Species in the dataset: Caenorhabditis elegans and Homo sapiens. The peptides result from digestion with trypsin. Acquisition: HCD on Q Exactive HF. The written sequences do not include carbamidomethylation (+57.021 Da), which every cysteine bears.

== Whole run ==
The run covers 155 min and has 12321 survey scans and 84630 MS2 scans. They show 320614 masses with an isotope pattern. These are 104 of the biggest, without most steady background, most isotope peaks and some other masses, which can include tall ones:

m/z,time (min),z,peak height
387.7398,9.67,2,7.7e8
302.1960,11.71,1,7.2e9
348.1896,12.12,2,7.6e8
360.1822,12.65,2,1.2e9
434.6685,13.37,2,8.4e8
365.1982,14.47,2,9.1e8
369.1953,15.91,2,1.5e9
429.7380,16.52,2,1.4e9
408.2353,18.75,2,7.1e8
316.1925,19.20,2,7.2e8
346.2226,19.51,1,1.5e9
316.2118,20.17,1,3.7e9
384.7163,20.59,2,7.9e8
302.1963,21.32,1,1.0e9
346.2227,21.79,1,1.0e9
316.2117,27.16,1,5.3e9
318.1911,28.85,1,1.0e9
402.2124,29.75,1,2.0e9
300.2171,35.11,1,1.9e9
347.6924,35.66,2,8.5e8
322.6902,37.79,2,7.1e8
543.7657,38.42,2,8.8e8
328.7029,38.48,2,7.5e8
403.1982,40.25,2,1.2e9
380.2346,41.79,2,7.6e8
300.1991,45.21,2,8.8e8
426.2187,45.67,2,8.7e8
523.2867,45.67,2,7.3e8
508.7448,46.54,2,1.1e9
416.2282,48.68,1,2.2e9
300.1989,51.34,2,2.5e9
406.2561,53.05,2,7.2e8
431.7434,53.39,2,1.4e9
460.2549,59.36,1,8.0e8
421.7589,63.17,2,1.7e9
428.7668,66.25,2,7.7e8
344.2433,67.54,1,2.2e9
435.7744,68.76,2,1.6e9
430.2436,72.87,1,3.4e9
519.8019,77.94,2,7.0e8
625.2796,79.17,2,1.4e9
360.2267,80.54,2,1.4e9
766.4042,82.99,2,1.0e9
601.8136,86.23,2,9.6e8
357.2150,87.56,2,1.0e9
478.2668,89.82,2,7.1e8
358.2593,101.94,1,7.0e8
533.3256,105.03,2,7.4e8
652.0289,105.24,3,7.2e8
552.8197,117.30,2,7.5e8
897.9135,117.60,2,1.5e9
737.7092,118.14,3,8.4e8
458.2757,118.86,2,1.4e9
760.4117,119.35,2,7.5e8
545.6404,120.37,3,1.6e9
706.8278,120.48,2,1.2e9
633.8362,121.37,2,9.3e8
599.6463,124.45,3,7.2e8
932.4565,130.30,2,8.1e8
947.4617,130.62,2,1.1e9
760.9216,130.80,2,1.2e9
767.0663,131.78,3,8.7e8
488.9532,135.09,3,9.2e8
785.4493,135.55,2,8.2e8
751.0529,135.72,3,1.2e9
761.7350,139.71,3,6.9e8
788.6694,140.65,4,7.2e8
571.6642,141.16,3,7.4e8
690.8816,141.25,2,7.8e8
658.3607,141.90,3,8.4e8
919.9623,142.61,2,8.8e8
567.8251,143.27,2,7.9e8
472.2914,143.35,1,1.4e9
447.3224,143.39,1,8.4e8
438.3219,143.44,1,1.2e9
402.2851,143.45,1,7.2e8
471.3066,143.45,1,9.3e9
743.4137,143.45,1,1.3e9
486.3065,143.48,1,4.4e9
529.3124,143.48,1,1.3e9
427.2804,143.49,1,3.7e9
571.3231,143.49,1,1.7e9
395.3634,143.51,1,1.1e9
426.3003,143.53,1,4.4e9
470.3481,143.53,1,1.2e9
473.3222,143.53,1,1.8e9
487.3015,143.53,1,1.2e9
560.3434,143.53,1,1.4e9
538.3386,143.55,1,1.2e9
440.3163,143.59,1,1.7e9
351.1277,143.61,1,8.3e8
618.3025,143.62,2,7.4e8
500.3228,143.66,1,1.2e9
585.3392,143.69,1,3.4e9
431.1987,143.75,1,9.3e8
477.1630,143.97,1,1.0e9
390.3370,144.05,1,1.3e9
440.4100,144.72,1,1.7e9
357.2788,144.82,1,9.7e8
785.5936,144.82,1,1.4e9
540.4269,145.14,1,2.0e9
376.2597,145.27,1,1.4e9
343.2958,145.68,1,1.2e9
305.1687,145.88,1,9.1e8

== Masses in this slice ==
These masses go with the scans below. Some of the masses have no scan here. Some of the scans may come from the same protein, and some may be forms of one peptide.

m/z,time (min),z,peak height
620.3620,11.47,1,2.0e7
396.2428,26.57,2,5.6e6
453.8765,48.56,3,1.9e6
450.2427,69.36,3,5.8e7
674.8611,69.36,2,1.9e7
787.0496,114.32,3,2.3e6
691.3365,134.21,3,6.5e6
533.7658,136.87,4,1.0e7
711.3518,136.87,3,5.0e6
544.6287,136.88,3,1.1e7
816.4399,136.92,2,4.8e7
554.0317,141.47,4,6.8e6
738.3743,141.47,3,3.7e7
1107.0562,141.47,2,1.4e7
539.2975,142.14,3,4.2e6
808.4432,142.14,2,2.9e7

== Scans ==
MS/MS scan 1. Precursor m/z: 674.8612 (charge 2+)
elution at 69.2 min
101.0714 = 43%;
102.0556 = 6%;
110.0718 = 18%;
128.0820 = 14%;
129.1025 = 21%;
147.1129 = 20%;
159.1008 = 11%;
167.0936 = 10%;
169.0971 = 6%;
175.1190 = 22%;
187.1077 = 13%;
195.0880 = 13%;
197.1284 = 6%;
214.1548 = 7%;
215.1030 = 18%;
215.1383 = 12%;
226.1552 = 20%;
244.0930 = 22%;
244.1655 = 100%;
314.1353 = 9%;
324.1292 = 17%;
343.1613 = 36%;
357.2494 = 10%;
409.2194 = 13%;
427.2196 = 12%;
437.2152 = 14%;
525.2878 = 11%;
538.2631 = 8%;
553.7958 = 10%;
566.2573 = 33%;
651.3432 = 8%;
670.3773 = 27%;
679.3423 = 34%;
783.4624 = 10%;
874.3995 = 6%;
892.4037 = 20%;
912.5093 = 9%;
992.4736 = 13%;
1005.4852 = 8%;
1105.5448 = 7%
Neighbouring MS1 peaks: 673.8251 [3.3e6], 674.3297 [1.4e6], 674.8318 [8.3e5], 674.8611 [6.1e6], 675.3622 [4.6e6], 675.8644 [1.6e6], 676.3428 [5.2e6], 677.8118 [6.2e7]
Annotation:
- y1 +K, 147.1129
- y2 +P, 244.1655
- y3 +L, 357.2494
- y6 +PSE, 670.3773
- y7 +I, 783.4624
- y8 +E, 912.5093
- y9(2+) +H, 525.2878
- y10(2+) +G, 553.7958
- b4, 437.2152
- b5 +E, 566.2573
- b6 +I, 679.3423
- b9 +PSE, 992.4736
- b10 +L, 1105.5448
- y1-H2O, 129.1025
- y2-H2O, 226.1552
- a2, 215.1383
- a4, 409.2194
- a5, 538.2631
- a6, 651.3432
- internal GH-CO, 167.0936
- internal GH, 195.0880
- internal PSE, 314.1353
- internal EGH, 324.1292
- internal EIPS, 427.2196
- imm E, 102.0556
- imm H, 110.0718
Peptide matches:
1. LEGHEIPSELPK - very high, 99%
Protein: Receptor-mediated endocytosis 1 isoform II (Q7KFZ3)

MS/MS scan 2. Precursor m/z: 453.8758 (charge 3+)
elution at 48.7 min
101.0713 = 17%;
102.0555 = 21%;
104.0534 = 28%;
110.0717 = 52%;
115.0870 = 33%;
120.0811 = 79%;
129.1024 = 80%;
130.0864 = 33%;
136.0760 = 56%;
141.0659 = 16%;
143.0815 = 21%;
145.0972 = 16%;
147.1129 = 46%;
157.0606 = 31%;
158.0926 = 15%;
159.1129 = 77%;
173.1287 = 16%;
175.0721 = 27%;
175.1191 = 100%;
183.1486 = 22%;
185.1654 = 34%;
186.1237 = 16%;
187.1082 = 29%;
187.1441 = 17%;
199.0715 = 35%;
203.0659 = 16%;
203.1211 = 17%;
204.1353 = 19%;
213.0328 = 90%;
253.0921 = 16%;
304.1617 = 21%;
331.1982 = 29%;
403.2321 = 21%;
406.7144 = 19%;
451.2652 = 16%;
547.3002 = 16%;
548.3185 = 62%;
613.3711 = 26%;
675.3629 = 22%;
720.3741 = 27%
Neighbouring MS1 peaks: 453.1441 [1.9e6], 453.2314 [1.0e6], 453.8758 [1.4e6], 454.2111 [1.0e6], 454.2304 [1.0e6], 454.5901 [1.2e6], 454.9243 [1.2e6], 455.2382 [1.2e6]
Annotation:
- y1 +R, 175.1191
- y4 +QLM, 547.3002
- y5 +Q, 675.3629
- y6(2+) +H, 406.7144
- b2 +SD, 203.0659
- y1-NH3, 158.0926
- a2, 175.0721
- imm Q, 101.0713
- imm M, 104.0534
- imm H, 110.0717
Peptide matches:
1. SDMVDHQQLMR - very high, 98%
Protein: Receptor-mediated endocytosis 1 isoform II (Q7KFZ3)

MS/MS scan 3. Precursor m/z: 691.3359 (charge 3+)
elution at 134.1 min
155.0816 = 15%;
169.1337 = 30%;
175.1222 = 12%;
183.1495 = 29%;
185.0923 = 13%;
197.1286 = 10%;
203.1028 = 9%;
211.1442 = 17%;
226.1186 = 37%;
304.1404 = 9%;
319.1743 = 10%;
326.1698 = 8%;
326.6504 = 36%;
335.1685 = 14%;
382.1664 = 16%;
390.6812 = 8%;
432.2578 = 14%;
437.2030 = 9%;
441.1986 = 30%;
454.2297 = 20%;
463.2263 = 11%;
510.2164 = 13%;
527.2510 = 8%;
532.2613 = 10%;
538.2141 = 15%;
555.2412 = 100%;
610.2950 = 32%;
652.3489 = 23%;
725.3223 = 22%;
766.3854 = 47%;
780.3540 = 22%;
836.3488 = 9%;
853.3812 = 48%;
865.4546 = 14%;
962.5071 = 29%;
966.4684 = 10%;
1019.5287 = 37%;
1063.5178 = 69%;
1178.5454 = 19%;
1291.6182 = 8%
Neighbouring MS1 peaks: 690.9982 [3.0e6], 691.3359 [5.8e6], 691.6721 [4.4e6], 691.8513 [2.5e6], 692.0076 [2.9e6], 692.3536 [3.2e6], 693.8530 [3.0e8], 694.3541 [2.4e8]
Annotation:
- y1 +R, 175.1222
- y3 +SG, 319.1743
- y4 +L, 432.2578
- y6 +GY, 652.3489
- y7 +N, 766.3854
- y8 +V, 865.4546
- y9 +P, 962.5071
- y10 +G, 1019.5287
- b2 +TT, 203.1028
- b2-H2O, 185.0923
Peptide matches:
1. TTADSTFESLGPVNGYLSGR - high, 90%
Protein: Receptor-mediated endocytosis 1 isoform II (Q7KFZ3)

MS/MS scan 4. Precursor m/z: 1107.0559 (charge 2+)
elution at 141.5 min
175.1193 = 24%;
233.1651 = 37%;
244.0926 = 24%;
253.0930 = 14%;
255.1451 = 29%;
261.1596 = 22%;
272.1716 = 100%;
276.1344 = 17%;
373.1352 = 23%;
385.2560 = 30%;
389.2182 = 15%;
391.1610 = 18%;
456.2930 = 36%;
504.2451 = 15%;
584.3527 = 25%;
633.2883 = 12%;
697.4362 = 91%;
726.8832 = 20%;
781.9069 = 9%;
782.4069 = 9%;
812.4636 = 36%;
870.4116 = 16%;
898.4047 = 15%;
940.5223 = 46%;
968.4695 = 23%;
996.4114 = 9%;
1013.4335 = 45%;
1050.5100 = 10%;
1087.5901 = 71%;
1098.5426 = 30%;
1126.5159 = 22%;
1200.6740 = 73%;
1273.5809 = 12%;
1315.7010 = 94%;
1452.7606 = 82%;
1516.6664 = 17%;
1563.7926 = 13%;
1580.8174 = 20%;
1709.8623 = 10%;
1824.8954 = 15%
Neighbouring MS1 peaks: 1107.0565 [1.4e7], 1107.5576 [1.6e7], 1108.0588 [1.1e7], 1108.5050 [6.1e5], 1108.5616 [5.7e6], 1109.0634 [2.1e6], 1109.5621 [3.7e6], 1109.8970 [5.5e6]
Annotation:
- y1 +R, 175.1193
- y2 +P, 272.1716
- y3 +L, 385.2560
- y4 +A, 456.2930
- y5 +Q, 584.3527
- y6 +L, 697.4362
- y7 +D, 812.4636
- y8 +Q, 940.5223
- y9 +F, 1087.5901
- y10 +L, 1200.6740
- y11 +D, 1315.7010
- y12 +H, 1452.7606
- y12(2+), 726.8832
- y13 +Q, 1580.8174
- y14 +E, 1709.8623
- y15 +D, 1824.8954
- y17(2+) +FQ, 1050.5100
- b2 +LF, 261.1596
- b3 +Q, 389.2182
- b4 +D, 504.2451
- b5 +E, 633.2883
- b7 +QH, 898.4047
- b8 +D, 1013.4335
- b9 +L, 1126.5159
- b10 +F, 1273.5809
- b12 +QD, 1516.6664
- y2-NH3, 255.1451
- y13-NH3, 1563.7926
- y13-H2O(2+), 781.9069
- y13-NH3(2+), 782.4069
- y16-NH3(2+), 968.4695
- b8-NH3, 996.4114
- b14-H2O(2+), 870.4116
- a2, 233.1651
- parent-NH3(2+), 1098.5426
- internal QD, 244.0926
- internal HD, 253.0930
- internal FQ, 276.1344
- internal QDE, 373.1352
- internal FQD, 391.1610
Peptide matches:
1. LFQDEQHDLFQDLQALPR - very high, 99%
Protein: Receptor-mediated endocytosis 1 isoform II (Q7KFZ3)

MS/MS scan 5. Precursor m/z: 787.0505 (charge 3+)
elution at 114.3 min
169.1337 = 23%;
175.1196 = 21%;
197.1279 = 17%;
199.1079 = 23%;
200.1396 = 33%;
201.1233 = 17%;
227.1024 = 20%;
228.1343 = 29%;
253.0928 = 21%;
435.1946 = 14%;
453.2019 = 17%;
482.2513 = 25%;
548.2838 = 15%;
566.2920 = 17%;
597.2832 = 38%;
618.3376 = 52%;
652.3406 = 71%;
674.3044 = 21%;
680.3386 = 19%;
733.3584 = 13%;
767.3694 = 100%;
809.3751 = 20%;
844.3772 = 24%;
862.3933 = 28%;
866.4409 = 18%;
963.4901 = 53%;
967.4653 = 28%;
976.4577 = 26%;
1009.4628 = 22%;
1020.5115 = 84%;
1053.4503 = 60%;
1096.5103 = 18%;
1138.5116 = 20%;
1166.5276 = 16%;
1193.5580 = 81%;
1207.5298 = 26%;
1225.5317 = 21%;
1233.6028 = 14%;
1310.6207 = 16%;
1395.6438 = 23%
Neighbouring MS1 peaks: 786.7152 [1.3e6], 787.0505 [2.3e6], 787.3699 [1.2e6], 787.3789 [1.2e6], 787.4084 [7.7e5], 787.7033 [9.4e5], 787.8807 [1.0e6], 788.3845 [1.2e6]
Annotation:
- y1 +R, 175.1196
- y6, 652.3406
- y7 +N(deam), 767.3694
- y8 +V, 866.4409
- y9 +P, 963.4901
- y9(2+), 482.2513
- y10 +G, 1020.5115
- b6, 674.3044
- b8 +ST, 862.3933
- b9 +F, 1009.4628
- b10 +E, 1138.5116
- b11 +S, 1225.5317
- b13 +LG, 1395.6438
- b8-H2O, 844.3772
- b11-H2O, 1207.5298
- internal PV-CO, 169.1337
- internal PV, 197.1279
- internal SL, 201.1233
Peptide matches:
1. ERTTADSTFESLGPVN(deam)GYLSGR with an M+1 precursor - high, 90%
Protein: Receptor-mediated endocytosis 1 isoform II (Q7KFZ3)

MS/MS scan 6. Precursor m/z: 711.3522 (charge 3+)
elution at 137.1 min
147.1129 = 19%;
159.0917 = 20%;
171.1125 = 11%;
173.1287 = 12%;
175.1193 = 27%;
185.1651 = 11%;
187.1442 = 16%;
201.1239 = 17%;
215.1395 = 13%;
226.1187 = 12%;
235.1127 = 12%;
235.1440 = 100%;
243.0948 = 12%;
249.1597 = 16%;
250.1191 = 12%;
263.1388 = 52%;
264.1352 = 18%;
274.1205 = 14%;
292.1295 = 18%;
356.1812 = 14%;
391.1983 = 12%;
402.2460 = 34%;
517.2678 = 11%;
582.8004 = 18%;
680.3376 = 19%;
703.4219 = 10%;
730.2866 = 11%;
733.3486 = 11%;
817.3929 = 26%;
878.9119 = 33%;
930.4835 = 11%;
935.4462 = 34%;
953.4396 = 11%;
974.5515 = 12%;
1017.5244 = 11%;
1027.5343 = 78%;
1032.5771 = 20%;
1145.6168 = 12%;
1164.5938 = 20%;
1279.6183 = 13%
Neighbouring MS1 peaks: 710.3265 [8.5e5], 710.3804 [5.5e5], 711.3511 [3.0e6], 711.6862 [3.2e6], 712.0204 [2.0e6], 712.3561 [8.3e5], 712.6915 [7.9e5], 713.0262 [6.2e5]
Annotation:
- y1 +R, 175.1193
- y3 +LN, 402.2460
- y4 +D, 517.2678
- y5 +Y, 680.3376
- y6 +H, 817.3929
- y7 +L, 930.4835
- y8 +P, 1027.5343
- y9 +H, 1164.5938
- y9(2+), 582.8004
- y10 +D, 1279.6183
- y11(2+) +W, 733.3486
- y14(2+) +GSF, 878.9119
- y15(2+) +L, 935.4462
- b2 +VY, 263.1388
- a2, 235.1440
- internal LG, 171.1125
- internal GSF-H2O, 274.1205
- internal GSF, 292.1295
- imm W, 159.0917
Peptide matches:
1. VYLGSFWDHPLHYDLNR - very high, 99%
Protein: Receptor-mediated endocytosis 1 isoform II (Q7KFZ3)

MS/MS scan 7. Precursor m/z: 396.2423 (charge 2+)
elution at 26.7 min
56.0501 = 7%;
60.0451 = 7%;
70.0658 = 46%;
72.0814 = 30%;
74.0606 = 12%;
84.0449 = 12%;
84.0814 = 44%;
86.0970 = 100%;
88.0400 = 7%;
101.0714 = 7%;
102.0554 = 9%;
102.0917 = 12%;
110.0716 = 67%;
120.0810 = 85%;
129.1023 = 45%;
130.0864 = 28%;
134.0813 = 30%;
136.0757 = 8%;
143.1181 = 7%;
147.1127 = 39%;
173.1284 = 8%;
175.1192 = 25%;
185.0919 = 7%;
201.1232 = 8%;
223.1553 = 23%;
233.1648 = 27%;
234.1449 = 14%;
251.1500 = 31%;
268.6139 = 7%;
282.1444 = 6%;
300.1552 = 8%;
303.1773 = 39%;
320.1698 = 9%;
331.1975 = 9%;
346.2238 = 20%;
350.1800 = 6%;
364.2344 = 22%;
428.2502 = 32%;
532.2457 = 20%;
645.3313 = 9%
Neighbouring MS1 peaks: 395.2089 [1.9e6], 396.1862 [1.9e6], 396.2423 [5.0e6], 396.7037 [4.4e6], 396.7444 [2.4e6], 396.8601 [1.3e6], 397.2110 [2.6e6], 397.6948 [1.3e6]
Annotation:
- y1 +K, 147.1127
- y2 +S, 234.1449
- y3 +P, 331.1975
- y4 +P, 428.2502
- b2 +HL, 251.1500
- b3 +I, 364.2344
- y1-H2O, 129.1023
- y1-NH3, 130.0864
- b3-H2O, 346.2238
- a2, 223.1553
- internal PS, 185.0919
- internal PPS, 282.1444
- imm S, 60.0451
- imm P, 70.0658
- imm K-NH3, 84.0814
- imm L/I, 86.0970
- imm H, 110.0716
Peptide matches:
1. HLIPPSK - moderate, 80%
2. HLLPPSK - very low, 20%
Protein: Receptor-mediated endocytosis 1 isoform II (Q7KFZ3)

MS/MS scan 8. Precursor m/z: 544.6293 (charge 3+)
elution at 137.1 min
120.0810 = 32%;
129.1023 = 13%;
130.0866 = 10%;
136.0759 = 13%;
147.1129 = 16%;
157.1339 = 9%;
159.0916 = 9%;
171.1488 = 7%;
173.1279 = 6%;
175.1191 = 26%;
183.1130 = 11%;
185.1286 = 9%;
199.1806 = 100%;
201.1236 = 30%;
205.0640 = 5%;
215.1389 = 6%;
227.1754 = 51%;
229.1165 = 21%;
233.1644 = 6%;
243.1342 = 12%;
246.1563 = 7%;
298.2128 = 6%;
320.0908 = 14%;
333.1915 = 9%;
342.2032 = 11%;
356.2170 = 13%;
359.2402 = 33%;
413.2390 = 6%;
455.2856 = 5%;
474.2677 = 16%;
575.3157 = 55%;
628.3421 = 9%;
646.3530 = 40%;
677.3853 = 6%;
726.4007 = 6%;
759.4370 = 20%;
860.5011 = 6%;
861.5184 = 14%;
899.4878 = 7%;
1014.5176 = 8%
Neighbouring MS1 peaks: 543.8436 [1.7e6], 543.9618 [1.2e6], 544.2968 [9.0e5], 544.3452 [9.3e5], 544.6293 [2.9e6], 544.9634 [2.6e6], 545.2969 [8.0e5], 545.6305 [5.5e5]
Annotation:
- y1 +R, 175.1191
- y2 +A, 246.1563
- y3 +I, 359.2402
- y4 +D, 474.2677
- y5 +T, 575.3157
- y6 +A, 646.3530
- y7 +L, 759.4370
- b2 +LL, 227.1754
- b3 +E, 356.2170
- b4 +V, 455.2856
- b7 +VDG, 726.4007
- y6-H2O, 628.3421
- y10-CH4SO, 1014.5176
- a2, 199.1806
- internal LA-CO, 157.1339
- internal LA, 185.1286
- internal EV-CO, 201.1236
- internal GM(ox), 205.0640
- internal LE-CO, 215.1389
- internal EV, 229.1165
- internal LE, 243.1342
- internal DGM(ox), 320.0908
- internal LEV, 342.2032
Peptide matches:
1. LLEVVDGM(ox)LATDIAR - very high, 99%
Protein: Receptor-mediated endocytosis 1 isoform II (Q7KFZ3)

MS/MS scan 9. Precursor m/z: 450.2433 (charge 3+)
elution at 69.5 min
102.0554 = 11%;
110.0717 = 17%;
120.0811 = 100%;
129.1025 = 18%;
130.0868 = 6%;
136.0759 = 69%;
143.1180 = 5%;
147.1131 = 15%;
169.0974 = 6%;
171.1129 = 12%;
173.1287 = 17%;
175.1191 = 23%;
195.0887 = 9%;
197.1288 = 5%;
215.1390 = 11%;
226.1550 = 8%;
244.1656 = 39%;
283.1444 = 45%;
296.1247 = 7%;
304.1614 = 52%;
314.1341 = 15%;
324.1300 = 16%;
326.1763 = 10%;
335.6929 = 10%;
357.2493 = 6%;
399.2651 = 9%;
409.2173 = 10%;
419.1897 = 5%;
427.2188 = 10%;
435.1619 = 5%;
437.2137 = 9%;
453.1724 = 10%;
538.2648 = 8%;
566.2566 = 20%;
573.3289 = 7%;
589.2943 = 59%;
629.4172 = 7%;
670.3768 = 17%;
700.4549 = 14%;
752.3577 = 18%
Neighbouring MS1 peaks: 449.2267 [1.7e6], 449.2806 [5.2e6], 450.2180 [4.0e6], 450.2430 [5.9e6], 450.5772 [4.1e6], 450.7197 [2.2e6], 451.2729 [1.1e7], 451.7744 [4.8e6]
Same neutral mass as scan 1, in a different charge state and at about the same time. Recurring here: scan 1's b4, b5, y1, y2, y3 and y6.
Annotation:
- y1 +K, 147.1131
- y2 +P, 244.1656
- y3 +L, 357.2493
- y5 +SE, 573.3289
- y6 +P, 670.3768
- y6(2+), 335.6929
- b4, 437.2137
- b5 +E, 566.2566
- y1-H2O, 129.1025
- y1-NH3, 130.0868
- y2-H2O, 226.1550
- a2, 215.1390
- a4, 409.2173
- a5, 538.2648
- internal PSE-H2O, 296.1247
- internal PSE, 314.1341
- internal EGH, 324.1300
- internal EIPS, 427.2188
- internal EGHE, 453.1724
- imm E, 102.0554
- imm H, 110.0717
Peptide matches:
1. LEGHEIPSELPK - very high, 99%
Protein: Receptor-mediated endocytosis 1 isoform II (Q7KFZ3)

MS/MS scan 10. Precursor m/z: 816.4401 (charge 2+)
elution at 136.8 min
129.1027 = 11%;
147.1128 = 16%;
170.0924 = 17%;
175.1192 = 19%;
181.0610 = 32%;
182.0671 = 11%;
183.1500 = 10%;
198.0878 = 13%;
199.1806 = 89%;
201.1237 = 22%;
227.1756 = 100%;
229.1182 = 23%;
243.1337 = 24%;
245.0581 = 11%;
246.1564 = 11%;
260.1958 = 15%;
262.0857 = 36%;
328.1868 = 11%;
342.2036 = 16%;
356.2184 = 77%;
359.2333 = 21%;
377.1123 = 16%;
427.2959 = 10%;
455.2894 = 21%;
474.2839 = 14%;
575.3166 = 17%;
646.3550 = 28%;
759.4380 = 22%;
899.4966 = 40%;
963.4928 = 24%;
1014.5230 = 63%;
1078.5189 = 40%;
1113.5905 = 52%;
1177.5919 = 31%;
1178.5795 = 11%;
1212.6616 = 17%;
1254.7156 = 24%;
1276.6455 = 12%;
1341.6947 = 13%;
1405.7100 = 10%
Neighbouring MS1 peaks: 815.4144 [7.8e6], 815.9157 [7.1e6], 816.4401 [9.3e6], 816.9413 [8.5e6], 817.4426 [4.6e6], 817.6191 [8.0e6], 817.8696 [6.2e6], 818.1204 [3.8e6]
Same neutral mass as scan 8, in a different charge state and at about the same time. The peaks in common include scan 8's b2, b3, b4, y1, y2, y5, y6 and y7.
Annotation:
- y1 +R, 175.1192
- y2 +A, 246.1564
- y5 +TDI, 575.3166
- y6 +A, 646.3550
- y7 +L, 759.4380
- y9 +GM(ox), 963.4928
- y10 +D, 1078.5189
- y11 +V, 1177.5919
- y12 +V, 1276.6455
- y13 +E, 1405.7100
- b2 +LL, 227.1756
- b3 +E, 356.2184
- b4 +V, 455.2894
- y9-CH4SO, 899.4966
- y10-CH4SO, 1014.5230
- y11-CH4SO, 1113.5905
- y12-CH4SO, 1212.6616
- y13-CH4SO, 1341.6947
- a2, 199.1806
- internal EV-CO, 201.1237
- internal EV, 229.1182
- internal LE, 243.1337
- internal EVV, 328.1868
- internal LEV, 342.2036
Peptide matches:
1. LLEVVDGM(ox)LATDIAR - very high, 99%
Protein: Receptor-mediated endocytosis 1 isoform II (Q7KFZ3)

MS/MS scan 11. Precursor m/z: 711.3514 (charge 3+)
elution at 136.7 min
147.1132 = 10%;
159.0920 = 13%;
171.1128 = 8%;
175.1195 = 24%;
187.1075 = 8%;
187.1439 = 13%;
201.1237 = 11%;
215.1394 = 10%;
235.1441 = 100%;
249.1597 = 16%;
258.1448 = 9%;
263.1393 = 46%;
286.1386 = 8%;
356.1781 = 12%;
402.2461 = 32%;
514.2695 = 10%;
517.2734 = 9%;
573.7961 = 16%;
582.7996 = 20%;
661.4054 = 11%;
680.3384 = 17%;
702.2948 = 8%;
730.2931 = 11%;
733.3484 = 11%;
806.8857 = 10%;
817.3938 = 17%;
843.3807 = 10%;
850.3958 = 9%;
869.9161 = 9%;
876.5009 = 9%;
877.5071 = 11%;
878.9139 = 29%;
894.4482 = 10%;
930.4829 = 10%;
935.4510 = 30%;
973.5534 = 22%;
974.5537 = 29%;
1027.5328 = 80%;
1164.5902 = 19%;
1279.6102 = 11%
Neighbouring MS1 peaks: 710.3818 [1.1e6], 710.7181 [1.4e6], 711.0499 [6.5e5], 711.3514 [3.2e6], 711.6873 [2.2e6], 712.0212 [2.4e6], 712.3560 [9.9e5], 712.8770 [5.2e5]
The same precursor as scan 6 and at about the same time. The peaks in common include that scan's y7, y8, y9, y9(2+), y10, y11(2+), y14(2+) and y15(2+).
Annotation:
- y1 +R, 175.1195
- y3 +LN, 402.2461
- y4 +D, 517.2734
- y5 +Y, 680.3384
- y6 +H, 817.3938
- y7 +L, 930.4829
- y8 +P, 1027.5328
- y8(2+), 514.2695
- y9 +H, 1164.5902
- y9(2+), 582.7996
- y10 +D, 1279.6102
- y11(2+) +W, 733.3484
- y12(2+) +F, 806.8857
- y13(2+) +S, 850.3958
- y14(2+) +G, 878.9139
- y15(2+) +L, 935.4510
- b2 +VY, 263.1393
- y9-H2O(2+), 573.7961
- y14-H2O(2+), 869.9161
- a2, 235.1441
- internal LG, 171.1128
- internal LGS, 258.1448
- imm W, 159.0920
Peptide matches:
1. VYLGSFWDHPLHYDLNR - very high, 99%
Protein: Receptor-mediated endocytosis 1 isoform II (Q7KFZ3)

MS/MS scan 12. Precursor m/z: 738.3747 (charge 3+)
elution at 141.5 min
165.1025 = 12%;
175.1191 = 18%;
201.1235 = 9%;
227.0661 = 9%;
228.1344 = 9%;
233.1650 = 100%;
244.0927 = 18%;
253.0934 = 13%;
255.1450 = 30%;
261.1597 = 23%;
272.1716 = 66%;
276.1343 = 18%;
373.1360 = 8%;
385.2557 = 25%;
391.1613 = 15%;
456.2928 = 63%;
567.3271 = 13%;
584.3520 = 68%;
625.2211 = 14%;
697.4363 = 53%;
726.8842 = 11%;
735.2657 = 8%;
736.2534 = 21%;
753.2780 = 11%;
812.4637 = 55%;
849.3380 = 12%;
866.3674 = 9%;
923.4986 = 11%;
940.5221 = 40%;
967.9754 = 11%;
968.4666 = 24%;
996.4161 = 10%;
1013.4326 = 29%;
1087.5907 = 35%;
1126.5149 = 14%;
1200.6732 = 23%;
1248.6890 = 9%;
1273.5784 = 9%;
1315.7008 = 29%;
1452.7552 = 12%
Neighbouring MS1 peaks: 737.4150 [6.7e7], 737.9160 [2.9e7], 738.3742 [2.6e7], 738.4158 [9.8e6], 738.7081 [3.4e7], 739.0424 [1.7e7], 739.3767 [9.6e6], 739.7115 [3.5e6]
The same neutral mass as scan 4, at another charge and at about the same time. The peaks in common include scan 4's y6, y7, y8, y9, y10, y11, y12 and y12(2+).
Annotation:
- y1 +R, 175.1191
- y2 +P, 272.1716
- y3 +L, 385.2557
- y4 +A, 456.2928
- y5 +Q, 584.3520
- y6 +L, 697.4363
- y7 +D, 812.4637
- y8 +Q, 940.5221
- y9 +F, 1087.5907
- y10 +L, 1200.6732
- y11 +D, 1315.7008
- y12 +H, 1452.7552
- y12(2+), 726.8842
- b2 +LF, 261.1597
- b8, 1013.4326
- b9 +L, 1126.5149
- b10 +F, 1273.5784
- y2-NH3, 255.1450
- y5-NH3, 567.3271
- y8-NH3, 923.4986
- y16-H2O(2+), 967.9754
- y16-NH3(2+), 968.4666
- a2, 233.1650
- internal QD, 244.0927
- internal HD, 253.0934
- internal FQ, 276.1343
- internal QDE, 373.1360
- internal FQD, 391.1613
Peptide matches:
1. LFQDEQHDLFQDLQALPR - very high, 99%
Protein: Receptor-mediated endocytosis 1 isoform II (Q7KFZ3)

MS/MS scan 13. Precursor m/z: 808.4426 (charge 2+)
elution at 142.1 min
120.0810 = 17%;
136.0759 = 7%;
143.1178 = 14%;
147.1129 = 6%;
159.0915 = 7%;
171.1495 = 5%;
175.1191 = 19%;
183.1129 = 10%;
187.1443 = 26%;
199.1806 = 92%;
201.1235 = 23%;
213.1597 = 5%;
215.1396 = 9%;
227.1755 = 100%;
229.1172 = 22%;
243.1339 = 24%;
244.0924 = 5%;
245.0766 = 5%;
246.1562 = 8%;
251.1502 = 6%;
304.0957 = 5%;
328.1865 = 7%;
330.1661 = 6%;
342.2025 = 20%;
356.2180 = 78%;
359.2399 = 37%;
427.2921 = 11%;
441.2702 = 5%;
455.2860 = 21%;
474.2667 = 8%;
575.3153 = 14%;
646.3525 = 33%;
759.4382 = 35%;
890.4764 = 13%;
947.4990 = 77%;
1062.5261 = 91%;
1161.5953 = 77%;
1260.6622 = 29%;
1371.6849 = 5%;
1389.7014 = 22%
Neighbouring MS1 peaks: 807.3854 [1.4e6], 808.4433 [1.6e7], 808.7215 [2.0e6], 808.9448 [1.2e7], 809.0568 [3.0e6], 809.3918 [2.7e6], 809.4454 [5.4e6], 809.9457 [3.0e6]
Relative to scan 10, this peptide measures about 16.00 Da lighter. Shared peaks include that scan's b2, b3, b4, y1, y2, y5, y6 and y7. Shifted by that mass: scan 10's y9 to 947.4990, y10 to 1062.5261, y11 to 1161.5953, y12 to 1260.6622, y13 to 1389.7014.
Annotation:
- y1 +R, 175.1191
- y2 +A, 246.1562
- y3 +I, 359.2399
- y4 +D, 474.2667
- y5 +T, 575.3153
- y6 +A, 646.3525
- y7 +L, 759.4382
- y8 +M, 890.4764
- y9 +G, 947.4990
- y10 +D, 1062.5261
- y11 +V, 1161.5953
- y12 +V, 1260.6622
- y13 +E, 1389.7014
- b2 +LL, 227.1755
- b3 +E, 356.2180
- b4 +V, 455.2860
- y13-H2O, 1371.6849
- a2, 199.1806
- a4, 427.2921
- internal EV-CO, 201.1235
- internal LE-CO, 215.1396
- internal EV, 229.1172
- internal LE, 243.1339
- internal DGM, 304.0957
- internal EVV, 328.1865
- internal TDI, 330.1661
- internal LEV, 342.2025
- internal LEVV, 441.2702
Peptide matches:
1. LLEVVDGMLATDIAR - very high, 99%
Protein: Receptor-mediated endocytosis 1 isoform II (Q7KFZ3)

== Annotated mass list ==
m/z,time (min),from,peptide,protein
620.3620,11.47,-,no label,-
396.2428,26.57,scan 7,HLIPPSK (I or L uncertain),Receptor-mediated endocytosis 1 isoform II (Q7KFZ3)
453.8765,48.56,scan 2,SDMVDHQQLMR,Receptor-mediated endocytosis 1 isoform II (Q7KFZ3)
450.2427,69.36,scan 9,LEGHEIPSELPK,Receptor-mediated endocytosis 1 isoform II (Q7KFZ3)
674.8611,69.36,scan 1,LEGHEIPSELPK,Receptor-mediated endocytosis 1 isoform II (Q7KFZ3)
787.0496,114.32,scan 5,ERTTADSTFESLGPVN(deam)GYLSGR with an M+1 precursor,Receptor-mediated endocytosis 1 isoform II (Q7KFZ3)
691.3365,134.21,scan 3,TTADSTFESLGPVNGYLSGR,Receptor-mediated endocytosis 1 isoform II (Q7KFZ3)
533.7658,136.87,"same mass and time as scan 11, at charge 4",VYLGSFWDHPLHYDLNR,Receptor-mediated endocytosis 1 isoform II (Q7KFZ3)
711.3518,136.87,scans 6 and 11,VYLGSFWDHPLHYDLNR,Receptor-mediated endocytosis 1 isoform II (Q7KFZ3)
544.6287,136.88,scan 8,LLEVVDGM(ox)LATDIAR,Receptor-mediated endocytosis 1 isoform II (Q7KFZ3)
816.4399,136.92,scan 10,LLEVVDGM(ox)LATDIAR,Receptor-mediated endocytosis 1 isoform II (Q7KFZ3)
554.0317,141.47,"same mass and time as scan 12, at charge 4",LFQDEQHDLFQDLQALPR,Receptor-mediated endocytosis 1 isoform II (Q7KFZ3)
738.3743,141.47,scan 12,LFQDEQHDLFQDLQALPR,Receptor-mediated endocytosis 1 isoform II (Q7KFZ3)
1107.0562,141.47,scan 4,LFQDEQHDLFQDLQALPR,Receptor-mediated endocytosis 1 isoform II (Q7KFZ3)
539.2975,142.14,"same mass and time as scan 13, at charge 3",LLEVVDGMLATDIAR,Receptor-mediated endocytosis 1 isoform II (Q7KFZ3)
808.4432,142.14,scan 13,LLEVVDGMLATDIAR,Receptor-mediated endocytosis 1 isoform II (Q7KFZ3)

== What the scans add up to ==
- Scans 1, 2, 3, 4, 5, 6, 7, 8, 9, 10, 11, 12 and 13: 8 peptides of Receptor-mediated endocytosis 1 isoform II (Q7KFZ3). These scans cover residues 501-511, 532-548, 550-567, 658-672, 733-754 and 801-819 of its 835 residues.